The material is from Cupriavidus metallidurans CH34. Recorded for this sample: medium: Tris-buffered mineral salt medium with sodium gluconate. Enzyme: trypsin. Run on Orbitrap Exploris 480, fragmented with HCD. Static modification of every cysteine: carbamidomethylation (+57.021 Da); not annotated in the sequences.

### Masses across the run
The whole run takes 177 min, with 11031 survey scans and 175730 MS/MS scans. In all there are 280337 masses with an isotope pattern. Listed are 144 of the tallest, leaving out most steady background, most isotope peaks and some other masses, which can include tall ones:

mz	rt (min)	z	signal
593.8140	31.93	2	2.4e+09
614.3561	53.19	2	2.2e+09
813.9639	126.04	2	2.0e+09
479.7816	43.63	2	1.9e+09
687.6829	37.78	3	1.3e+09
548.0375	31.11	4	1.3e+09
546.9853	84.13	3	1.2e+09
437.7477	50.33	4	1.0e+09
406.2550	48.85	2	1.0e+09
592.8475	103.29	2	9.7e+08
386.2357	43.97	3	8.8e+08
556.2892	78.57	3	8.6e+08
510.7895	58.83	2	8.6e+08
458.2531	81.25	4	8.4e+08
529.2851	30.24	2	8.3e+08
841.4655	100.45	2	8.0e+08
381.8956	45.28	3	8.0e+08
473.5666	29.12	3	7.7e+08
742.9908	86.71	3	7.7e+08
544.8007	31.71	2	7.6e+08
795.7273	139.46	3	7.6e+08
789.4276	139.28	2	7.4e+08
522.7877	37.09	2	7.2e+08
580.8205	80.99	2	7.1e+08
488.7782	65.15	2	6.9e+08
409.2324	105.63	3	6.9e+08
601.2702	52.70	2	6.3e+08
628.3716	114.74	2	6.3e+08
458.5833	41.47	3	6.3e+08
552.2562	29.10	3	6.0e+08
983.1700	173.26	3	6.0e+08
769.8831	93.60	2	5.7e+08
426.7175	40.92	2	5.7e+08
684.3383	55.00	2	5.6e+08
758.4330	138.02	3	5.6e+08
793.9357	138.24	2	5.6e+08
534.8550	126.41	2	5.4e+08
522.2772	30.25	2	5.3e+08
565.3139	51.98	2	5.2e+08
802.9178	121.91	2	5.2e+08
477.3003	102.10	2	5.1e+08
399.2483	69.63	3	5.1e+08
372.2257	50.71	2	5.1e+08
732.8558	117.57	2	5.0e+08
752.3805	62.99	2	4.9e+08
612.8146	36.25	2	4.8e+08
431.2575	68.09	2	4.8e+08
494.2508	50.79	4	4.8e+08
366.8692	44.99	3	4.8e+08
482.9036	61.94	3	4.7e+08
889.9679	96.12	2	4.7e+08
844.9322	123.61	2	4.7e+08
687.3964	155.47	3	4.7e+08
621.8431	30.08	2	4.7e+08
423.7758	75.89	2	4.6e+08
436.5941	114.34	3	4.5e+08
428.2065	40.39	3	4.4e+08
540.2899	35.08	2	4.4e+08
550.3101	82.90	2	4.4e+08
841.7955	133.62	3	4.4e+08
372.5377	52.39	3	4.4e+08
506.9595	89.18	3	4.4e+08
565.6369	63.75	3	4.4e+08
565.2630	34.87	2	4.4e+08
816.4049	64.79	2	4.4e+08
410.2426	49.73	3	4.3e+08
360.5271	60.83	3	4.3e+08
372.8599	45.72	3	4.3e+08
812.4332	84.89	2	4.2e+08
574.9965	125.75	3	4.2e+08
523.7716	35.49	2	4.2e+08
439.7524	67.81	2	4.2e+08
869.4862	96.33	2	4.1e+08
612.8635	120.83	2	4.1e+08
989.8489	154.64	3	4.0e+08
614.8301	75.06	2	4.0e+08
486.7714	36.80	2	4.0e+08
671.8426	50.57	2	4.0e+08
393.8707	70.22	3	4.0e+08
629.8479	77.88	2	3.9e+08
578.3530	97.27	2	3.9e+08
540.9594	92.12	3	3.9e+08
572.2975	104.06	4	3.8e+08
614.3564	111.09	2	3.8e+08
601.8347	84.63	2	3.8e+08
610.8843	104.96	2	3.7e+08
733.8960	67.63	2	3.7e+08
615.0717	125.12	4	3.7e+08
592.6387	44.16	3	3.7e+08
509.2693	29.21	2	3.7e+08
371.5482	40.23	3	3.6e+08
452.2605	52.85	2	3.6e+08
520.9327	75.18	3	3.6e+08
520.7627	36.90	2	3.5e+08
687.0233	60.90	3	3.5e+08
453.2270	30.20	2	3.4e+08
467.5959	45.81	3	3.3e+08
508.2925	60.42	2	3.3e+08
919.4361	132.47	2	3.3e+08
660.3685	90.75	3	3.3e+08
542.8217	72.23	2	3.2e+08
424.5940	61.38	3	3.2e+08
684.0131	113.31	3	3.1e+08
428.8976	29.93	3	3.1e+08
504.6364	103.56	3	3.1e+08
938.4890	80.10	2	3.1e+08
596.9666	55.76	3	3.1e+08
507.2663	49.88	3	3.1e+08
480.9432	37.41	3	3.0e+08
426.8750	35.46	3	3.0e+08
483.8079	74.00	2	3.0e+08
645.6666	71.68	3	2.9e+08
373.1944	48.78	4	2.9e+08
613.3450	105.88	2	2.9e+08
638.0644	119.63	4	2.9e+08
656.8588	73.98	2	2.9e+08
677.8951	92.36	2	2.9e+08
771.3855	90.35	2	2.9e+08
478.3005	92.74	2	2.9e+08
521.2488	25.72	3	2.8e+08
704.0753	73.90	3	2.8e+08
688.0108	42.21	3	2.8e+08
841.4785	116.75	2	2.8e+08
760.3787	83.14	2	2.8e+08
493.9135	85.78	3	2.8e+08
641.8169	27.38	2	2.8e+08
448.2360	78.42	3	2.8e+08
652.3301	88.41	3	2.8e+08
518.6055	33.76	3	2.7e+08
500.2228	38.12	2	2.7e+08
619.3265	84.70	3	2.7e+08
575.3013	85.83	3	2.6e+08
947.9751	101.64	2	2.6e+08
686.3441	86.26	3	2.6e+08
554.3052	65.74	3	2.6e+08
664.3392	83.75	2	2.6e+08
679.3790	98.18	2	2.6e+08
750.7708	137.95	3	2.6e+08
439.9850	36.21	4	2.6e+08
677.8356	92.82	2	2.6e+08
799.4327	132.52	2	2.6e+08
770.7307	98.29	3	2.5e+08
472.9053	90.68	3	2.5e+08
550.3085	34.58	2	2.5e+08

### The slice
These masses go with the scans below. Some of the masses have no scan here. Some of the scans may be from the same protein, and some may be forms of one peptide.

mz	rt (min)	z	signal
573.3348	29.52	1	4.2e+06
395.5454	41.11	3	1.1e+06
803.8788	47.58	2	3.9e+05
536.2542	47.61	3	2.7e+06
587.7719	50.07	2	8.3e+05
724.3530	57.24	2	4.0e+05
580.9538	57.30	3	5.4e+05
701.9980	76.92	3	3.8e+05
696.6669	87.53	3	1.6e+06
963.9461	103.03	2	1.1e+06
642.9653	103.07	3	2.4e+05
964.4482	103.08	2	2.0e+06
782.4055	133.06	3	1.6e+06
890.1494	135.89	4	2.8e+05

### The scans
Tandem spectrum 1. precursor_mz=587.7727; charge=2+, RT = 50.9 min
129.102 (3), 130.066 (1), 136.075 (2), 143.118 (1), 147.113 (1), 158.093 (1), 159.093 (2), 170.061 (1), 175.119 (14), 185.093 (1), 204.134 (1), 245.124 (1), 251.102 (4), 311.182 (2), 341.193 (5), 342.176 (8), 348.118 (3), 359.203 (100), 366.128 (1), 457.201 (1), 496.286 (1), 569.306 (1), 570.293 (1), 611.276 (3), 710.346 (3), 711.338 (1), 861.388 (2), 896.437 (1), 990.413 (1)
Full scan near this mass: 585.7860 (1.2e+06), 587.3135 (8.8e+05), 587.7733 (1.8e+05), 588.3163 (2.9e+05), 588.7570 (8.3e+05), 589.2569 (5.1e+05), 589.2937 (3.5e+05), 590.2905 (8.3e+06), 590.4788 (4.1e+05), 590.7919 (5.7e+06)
Top hit: DYSVVASYDR [very high]
Assigned peaks:
m/z 136.075: imm Y
m/z 158.093: y1-NH3
m/z 175.119: y1
m/z 251.102: a2
m/z 348.118: b3-H2O
m/z 366.128: b3
m/z 611.276: y5
m/z 710.346: y6
m/z 896.437: y8

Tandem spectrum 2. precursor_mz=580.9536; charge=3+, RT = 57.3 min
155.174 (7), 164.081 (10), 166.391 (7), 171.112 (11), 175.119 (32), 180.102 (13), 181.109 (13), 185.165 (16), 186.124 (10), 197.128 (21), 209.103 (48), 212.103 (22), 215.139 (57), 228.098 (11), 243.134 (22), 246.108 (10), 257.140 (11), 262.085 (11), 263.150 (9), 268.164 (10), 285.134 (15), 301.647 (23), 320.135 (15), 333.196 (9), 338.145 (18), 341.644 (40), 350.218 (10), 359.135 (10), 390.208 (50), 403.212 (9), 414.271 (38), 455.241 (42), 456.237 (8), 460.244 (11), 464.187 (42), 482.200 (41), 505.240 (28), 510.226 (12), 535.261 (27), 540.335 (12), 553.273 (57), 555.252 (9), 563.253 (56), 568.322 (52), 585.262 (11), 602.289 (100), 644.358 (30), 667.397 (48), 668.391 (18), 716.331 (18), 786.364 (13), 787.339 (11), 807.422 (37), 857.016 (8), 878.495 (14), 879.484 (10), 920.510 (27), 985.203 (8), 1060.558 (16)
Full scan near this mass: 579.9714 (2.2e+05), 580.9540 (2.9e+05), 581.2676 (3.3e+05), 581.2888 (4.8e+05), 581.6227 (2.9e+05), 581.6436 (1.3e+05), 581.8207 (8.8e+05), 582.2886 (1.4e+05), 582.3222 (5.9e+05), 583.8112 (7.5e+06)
Top hit: AVFHIVPNM[Oxidation]NPDGSAR [very high]
Assigned peaks:
m/z 171.112: b2
m/z 175.119: y1
m/z 301.647: y6²⁺
m/z 350.218: internal HIV
m/z 359.135: internal PNM[Oxidation]
m/z 390.208: y4
m/z 455.241: b4
m/z 505.240: y5
m/z 568.322: b5
m/z 585.262: y6-NH3
m/z 602.289: y6
m/z 667.397: b6
m/z 716.331: y7
m/z 878.495: b8
Likely interfering peptide: EIIYTEPAVK (2+, m/z 581.82): b2 243.134, y4 414.271, y6 644.358, y7 807.422, y8 920.510

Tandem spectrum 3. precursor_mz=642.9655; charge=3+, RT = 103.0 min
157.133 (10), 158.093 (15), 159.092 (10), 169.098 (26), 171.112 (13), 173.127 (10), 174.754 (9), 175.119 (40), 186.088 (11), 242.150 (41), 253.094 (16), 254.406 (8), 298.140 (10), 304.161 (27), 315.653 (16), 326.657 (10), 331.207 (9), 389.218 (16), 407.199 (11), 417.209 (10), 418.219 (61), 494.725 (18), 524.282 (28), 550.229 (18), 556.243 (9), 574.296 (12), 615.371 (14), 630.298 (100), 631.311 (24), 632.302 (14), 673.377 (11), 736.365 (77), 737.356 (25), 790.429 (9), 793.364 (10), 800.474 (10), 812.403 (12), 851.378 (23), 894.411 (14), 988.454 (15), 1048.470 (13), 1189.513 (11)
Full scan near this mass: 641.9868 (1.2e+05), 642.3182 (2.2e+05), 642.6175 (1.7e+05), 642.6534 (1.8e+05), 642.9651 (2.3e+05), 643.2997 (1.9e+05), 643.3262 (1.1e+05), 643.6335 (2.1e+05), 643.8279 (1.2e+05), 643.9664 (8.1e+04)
Top hit: LQFLNAGECTYPDGWR [high]
Assigned peaks:
m/z 158.093: y1-NH3
m/z 159.092: imm W
m/z 175.119: y1
m/z 242.150: b2
m/z 315.653: y5²⁺
m/z 389.218: b3
m/z 418.219: y3
m/z 630.298: y5
m/z 793.364: y6
m/z 894.411: y7

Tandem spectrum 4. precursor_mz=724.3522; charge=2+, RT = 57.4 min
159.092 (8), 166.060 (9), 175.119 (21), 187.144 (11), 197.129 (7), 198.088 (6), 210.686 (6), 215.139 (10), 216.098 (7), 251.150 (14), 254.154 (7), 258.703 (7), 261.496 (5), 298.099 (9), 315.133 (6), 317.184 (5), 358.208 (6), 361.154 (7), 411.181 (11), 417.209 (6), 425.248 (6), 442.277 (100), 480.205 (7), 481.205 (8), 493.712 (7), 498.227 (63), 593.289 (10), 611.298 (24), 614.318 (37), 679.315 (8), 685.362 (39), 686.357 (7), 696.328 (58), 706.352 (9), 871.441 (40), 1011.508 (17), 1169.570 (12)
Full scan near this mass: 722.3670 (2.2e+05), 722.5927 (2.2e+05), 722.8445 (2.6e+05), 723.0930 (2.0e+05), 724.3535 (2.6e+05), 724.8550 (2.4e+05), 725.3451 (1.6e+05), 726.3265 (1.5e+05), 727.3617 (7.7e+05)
Top hit: LTGTGM[Oxidation]WAGDPVAR [high]
Assigned peaks:
m/z 159.092: imm W
m/z 175.119: y1
m/z 187.144: a2
m/z 197.129: b2-H2O
m/z 198.088: internal GTG-H2O
m/z 215.139: b2
m/z 216.098: internal GTG
m/z 425.248: y4-NH3
m/z 442.277: y4
m/z 685.362: y7
m/z 871.441: y8
m/z 1169.570: y12-CH4SO

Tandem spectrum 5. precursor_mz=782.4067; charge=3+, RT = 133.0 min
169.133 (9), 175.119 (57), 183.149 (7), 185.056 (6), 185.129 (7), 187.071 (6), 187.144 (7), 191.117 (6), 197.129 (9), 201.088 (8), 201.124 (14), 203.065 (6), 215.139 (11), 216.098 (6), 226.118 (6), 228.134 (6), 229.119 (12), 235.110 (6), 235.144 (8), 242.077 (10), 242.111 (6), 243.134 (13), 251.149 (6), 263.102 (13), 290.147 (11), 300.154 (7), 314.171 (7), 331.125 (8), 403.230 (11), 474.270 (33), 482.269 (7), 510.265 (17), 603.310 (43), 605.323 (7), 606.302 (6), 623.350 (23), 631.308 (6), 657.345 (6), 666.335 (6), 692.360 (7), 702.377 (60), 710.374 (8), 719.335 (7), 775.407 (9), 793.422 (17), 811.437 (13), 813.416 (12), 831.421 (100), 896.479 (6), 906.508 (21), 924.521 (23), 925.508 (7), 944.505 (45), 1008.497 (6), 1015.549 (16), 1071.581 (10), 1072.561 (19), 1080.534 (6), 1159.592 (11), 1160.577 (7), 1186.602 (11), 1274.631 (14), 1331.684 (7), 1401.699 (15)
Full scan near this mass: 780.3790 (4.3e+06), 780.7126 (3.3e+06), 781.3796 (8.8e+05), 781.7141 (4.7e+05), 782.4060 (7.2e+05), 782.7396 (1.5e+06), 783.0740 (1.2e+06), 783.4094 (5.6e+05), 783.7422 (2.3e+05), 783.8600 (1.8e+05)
Top hit: TSALHISTLFDSGAIEVEALDR [very high]
Assigned peaks:
m/z 175.119: y1
m/z 185.056: internal DS-H2O
m/z 185.129: internal AL
m/z 187.144: internal TL-CO
m/z 197.129: internal TL-H2O
m/z 201.088: internal EA
m/z 201.124: internal IS
m/z 203.065: internal DS
m/z 215.139: internal TL
m/z 216.098: internal SGA
m/z 229.119: internal EV
m/z 235.110: internal FD-CO
m/z 242.111: b3-H2O
m/z 243.134: internal IE
m/z 251.149: internal LH
m/z 263.102: internal FD
m/z 290.147: y2
m/z 300.154: internal VEA
m/z 314.171: internal AIE
m/z 331.125: internal DSGA
m/z 403.230: y3
m/z 474.270: y4
m/z 482.269: a5
m/z 510.265: b5
m/z 603.310: y5
m/z 623.350: b6
m/z 702.377: y6
m/z 710.374: b7
m/z 793.422: b8-H2O
m/z 811.437: b8
m/z 813.416: y7-H2O
m/z 831.421: y7
m/z 906.508: b9-H2O
m/z 924.521: b9
m/z 944.505: y8
m/z 1015.549: y9
m/z 1071.581: b10
m/z 1072.561: y10
m/z 1159.592: y11
m/z 1186.602: b11
m/z 1274.631: y12
m/z 1401.699: b14

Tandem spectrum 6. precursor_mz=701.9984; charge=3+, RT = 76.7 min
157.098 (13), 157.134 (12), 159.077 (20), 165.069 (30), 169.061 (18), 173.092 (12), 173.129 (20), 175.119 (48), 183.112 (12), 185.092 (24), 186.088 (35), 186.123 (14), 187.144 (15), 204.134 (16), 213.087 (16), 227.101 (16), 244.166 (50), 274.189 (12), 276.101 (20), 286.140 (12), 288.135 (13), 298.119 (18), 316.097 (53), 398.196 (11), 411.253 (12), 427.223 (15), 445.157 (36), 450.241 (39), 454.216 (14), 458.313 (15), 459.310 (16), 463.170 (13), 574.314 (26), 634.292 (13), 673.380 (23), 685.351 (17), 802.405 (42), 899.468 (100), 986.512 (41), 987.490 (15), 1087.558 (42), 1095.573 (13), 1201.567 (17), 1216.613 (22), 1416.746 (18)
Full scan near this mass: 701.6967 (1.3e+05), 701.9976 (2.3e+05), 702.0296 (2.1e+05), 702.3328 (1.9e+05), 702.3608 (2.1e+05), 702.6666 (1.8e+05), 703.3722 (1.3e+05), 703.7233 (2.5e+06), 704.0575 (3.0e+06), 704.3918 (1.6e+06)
Top hit: EWM[Oxidation]QPSLETSPEVYHVR [very high]
Assigned peaks:
m/z 157.098: internal PS-CO
m/z 175.119: y1
m/z 185.092: internal PS
m/z 274.189: y2
m/z 276.101: internal M[Oxidation]Q
m/z 286.140: internal TSP
m/z 288.135: a2
m/z 298.119: b2-H2O
m/z 411.253: y3
m/z 427.223: internal PSLE
m/z 445.157: b3-H2O
m/z 450.241: y7²⁺
m/z 463.170: b3
m/z 574.314: y4
m/z 673.380: y5
m/z 899.468: y7
m/z 986.512: y8
m/z 1087.558: y9
m/z 1216.613: y10

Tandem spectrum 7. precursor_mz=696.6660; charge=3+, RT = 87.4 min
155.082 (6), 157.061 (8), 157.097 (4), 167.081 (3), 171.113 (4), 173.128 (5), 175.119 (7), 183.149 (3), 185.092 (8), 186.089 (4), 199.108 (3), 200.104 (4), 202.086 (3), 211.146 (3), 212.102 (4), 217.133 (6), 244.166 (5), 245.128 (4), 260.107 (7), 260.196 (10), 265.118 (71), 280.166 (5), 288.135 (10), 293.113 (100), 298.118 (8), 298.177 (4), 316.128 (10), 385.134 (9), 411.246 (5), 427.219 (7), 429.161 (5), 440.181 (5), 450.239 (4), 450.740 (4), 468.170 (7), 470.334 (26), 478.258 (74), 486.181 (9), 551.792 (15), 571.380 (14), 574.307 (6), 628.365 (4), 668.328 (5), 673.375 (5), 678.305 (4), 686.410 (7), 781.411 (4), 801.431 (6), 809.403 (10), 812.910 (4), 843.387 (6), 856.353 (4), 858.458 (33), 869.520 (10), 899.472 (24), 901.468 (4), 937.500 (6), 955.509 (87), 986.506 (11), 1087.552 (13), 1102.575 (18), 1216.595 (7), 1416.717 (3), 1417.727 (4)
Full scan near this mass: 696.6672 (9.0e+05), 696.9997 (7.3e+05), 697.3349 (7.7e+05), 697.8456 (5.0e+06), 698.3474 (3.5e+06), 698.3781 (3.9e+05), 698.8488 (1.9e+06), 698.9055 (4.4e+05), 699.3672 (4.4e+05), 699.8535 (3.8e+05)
Relative to scan 6, the neutral mass is about 16.00 Da lighter. Recurring here: that scan's y3, y4, y5, y7, y7²⁺, y8, y9 and y10.
Top hit: EWMQPSLETSPEVYHVR [very high]
Assigned peaks:
m/z 175.119: y1
m/z 288.135: a2
m/z 298.118: b2-H2O
m/z 316.128: b2
m/z 411.246: y3
m/z 429.161: b3-H2O
m/z 450.239: y7²⁺
m/z 450.740: y7²⁺ M+1
m/z 574.307: y4
m/z 673.375: y5
m/z 899.472: y7
m/z 986.506: y8
m/z 1087.552: y9
m/z 1216.595: y10
m/z 1416.717: y12
m/z 1417.727: y12 M+1

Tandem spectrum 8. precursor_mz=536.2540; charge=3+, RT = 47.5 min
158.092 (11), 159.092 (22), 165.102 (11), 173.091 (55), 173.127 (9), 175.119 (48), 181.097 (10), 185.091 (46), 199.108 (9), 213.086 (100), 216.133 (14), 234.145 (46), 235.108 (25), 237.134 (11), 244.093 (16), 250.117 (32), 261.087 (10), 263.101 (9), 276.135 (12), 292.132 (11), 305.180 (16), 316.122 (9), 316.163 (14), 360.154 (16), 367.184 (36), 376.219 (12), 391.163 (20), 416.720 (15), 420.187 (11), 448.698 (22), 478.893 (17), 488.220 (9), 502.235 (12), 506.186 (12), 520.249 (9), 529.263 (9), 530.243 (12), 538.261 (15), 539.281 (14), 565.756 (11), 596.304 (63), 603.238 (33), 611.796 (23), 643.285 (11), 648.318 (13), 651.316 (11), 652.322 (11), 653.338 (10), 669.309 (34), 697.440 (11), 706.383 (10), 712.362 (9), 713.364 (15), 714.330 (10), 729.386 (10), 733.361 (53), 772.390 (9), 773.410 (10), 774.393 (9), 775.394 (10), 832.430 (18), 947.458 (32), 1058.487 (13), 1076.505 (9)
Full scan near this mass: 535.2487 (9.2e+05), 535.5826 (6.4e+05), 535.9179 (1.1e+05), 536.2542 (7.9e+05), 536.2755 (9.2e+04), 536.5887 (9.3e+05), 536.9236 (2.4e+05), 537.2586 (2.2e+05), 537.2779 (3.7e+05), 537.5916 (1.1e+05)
Top hit: ATPDFQDVHGYAASK [very high]
Assigned peaks:
m/z 173.091: b2
m/z 216.133: y2-H2O
m/z 234.145: y2
m/z 305.180: y3
m/z 360.154: internal PDF
m/z 367.184: y7²⁺
m/z 376.219: y4
m/z 391.163: internal DFQ
m/z 416.720: y8²⁺
m/z 478.893: y13³⁺
m/z 506.186: internal DFQD
m/z 538.261: y10²⁺
m/z 539.281: y5
m/z 596.304: y6
m/z 603.238: internal PDFQD
m/z 611.796: y11²⁺
m/z 669.309: y12²⁺
m/z 733.361: y7
m/z 832.430: y8
m/z 947.458: y9
m/z 1058.487: y10-NH3

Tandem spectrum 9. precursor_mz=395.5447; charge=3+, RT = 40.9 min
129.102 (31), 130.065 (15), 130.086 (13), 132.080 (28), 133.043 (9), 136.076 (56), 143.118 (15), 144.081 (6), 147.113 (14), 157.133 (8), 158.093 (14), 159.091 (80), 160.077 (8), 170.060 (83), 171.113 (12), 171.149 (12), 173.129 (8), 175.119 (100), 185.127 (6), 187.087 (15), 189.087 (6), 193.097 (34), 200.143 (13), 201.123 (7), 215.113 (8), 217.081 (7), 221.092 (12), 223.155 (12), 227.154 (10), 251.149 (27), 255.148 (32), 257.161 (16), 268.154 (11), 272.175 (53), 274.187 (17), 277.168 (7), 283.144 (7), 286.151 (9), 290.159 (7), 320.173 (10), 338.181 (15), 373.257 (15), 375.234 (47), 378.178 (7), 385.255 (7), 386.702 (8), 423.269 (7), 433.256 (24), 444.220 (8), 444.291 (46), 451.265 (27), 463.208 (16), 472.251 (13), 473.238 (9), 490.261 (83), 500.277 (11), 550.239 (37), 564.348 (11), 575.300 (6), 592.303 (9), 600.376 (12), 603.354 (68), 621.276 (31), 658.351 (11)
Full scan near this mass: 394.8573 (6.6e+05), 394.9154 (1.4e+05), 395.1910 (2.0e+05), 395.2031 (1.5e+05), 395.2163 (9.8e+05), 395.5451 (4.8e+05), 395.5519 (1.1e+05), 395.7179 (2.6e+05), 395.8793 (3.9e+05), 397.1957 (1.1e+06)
Top hit: HLSLLASCQR [very high]
Assigned peaks:
m/z 133.043: imm C(cam)
m/z 158.093: y1-NH3
m/z 175.119: y1
m/z 223.155: a2
m/z 251.149: b2
m/z 286.151: y2-NH3
m/z 320.173: b3-H2O
m/z 338.181: b3
m/z 423.269: a4
m/z 433.256: b4-H2O
m/z 451.265: b4
m/z 463.208: y3
m/z 550.239: y4
m/z 564.348: b5
m/z 621.276: y5

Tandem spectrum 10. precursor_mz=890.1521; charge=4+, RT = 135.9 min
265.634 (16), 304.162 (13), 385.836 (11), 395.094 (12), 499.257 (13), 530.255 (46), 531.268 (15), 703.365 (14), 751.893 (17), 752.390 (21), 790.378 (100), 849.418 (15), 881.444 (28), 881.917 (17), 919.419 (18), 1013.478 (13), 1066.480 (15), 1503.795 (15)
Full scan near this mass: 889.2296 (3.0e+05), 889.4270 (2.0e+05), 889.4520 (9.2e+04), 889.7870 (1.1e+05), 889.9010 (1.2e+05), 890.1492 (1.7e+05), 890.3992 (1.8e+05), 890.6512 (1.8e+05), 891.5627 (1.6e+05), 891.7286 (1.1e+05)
Top hit: YDGTTMTVDFKPEHDSVWFAYFEPYPEER via the M+1 peak [low]
Assigned peaks:
m/z 265.634: y4²⁺
m/z 304.162: y2
m/z 530.255: y4
m/z 790.378: y6
m/z 919.419: y7
m/z 1066.480: y8

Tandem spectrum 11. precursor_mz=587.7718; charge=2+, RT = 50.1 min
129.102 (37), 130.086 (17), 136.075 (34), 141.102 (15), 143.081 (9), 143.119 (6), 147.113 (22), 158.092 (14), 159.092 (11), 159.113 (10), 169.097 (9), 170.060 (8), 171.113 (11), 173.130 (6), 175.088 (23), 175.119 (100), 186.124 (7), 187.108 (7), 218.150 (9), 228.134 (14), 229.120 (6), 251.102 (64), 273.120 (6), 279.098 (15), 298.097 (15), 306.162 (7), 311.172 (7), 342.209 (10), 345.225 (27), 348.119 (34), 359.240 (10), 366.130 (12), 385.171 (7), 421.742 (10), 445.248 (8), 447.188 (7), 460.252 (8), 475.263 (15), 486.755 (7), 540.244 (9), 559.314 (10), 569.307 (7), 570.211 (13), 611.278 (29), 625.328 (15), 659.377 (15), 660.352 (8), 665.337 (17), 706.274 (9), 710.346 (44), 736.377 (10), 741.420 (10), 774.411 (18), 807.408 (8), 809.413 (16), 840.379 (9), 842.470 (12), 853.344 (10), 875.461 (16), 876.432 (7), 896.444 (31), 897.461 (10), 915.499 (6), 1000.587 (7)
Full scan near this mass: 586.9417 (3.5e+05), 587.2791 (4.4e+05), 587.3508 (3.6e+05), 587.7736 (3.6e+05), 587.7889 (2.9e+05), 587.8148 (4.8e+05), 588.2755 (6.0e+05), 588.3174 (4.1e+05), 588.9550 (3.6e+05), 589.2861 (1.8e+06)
The same precursor as scan 1. Recurring here: scan 1's b3, y1, y5, y6 and y8.
Top hit: DYSVVASYDR [very high]
Assigned peaks:
m/z 136.075: imm Y
m/z 143.119: internal VA-CO
m/z 158.092: y1-NH3
m/z 159.113: internal SV-CO
m/z 169.097: internal SV-H2O
m/z 171.113: internal VA
m/z 175.119: y1
m/z 187.108: internal SV
m/z 251.102: a2
m/z 273.120: y2-NH3
m/z 279.098: b2
m/z 348.119: b3-H2O
m/z 366.130: b3
m/z 447.188: b4-H2O
m/z 540.244: y4
m/z 611.278: y5
m/z 710.346: y6
m/z 809.413: y7
m/z 896.444: y8

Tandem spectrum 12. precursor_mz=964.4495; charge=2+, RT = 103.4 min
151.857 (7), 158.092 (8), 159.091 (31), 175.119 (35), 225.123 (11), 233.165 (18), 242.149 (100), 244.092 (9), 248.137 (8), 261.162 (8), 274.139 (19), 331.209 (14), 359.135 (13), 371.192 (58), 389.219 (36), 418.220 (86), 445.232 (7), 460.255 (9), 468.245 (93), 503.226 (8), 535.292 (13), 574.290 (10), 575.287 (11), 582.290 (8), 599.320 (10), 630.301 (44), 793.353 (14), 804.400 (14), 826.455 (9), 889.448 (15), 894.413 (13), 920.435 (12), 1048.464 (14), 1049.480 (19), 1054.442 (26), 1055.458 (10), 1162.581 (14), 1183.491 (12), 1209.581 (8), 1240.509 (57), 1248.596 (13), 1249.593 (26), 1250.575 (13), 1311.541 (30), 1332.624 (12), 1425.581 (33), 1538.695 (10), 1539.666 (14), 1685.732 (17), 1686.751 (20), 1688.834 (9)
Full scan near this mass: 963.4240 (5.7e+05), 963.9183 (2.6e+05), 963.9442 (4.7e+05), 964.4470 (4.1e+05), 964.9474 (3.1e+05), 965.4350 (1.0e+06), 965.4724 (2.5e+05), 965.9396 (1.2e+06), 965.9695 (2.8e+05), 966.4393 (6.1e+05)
Top hit: LQFLNAGECTYPDGWR via the M+1 peak [very high]
Assigned peaks:
m/z 158.092: y1-NH3
m/z 159.091: imm W
m/z 175.119: y1
m/z 225.123: b2-NH3
m/z 233.165: internal FL-CO
m/z 242.149: b2
m/z 261.162: internal FL
m/z 359.135: internal DGW
m/z 389.219: b3
m/z 418.220: y3
m/z 599.320: b5-NH3
m/z 630.301: y5
m/z 793.353: y6
m/z 894.413: y7
m/z 1054.442: y8
m/z 1183.491: y9
m/z 1240.509: y10
m/z 1311.541: y11
m/z 1425.581: y12
m/z 1538.695: y13
m/z 1685.732: y14

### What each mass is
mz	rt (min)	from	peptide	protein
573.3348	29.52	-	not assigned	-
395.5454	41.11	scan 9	HLSLLASCQR	Zinc-carboxypeptidase (Q1LPR1)
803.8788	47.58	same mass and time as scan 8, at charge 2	ATPDFQDVHGYAASK	Zinc-carboxypeptidase (Q1LPR1)
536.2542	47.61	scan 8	ATPDFQDVHGYAASK	Zinc-carboxypeptidase (Q1LPR1)
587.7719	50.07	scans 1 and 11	DYSVVASYDR	Zinc-carboxypeptidase (Q1LPR1)
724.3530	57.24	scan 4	LTGTGM[Oxidation]WAGDPVAR	Zinc-carboxypeptidase (Q1LPR1)
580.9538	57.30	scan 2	AVFHIVPNM[Oxidation]NPDGSAR	Zinc-carboxypeptidase (Q1LPR1)
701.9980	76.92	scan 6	EWM[Oxidation]QPSLETSPEVYHVR	Zinc-carboxypeptidase (Q1LPR1)
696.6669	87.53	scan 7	EWMQPSLETSPEVYHVR	Zinc-carboxypeptidase (Q1LPR1)
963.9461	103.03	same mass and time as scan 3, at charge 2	LQFLNAGECTYPDGWR	Zinc-carboxypeptidase (Q1LPR1)
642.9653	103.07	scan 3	LQFLNAGECTYPDGWR	Zinc-carboxypeptidase (Q1LPR1)
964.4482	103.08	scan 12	LQFLNAGECTYPDGWR via the M+1 peak	Zinc-carboxypeptidase (Q1LPR1)
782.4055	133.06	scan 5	TSALHISTLFDSGAIEVEALDR	Zinc-carboxypeptidase (Q1LPR1)
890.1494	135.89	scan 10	YDGTTMTVDFKPEHDSVWFAYFEPYPEER via the M+1 peak (uncertain)	Zinc-carboxypeptidase (Q1LPR1), if the peptide is right

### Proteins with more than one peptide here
- Scans 1, 2, 3, 4, 5, 6, 7, 8, 9, 11 and 12: 8 peptides of Zinc-carboxypeptidase (Rmet_0979, Q1LPR1). These scans cover residues 2-23, 57-82, 121-130, 187-200, 206-221, 236-252 and 304-318 of its 380 residues. Scan 10 may belong here too.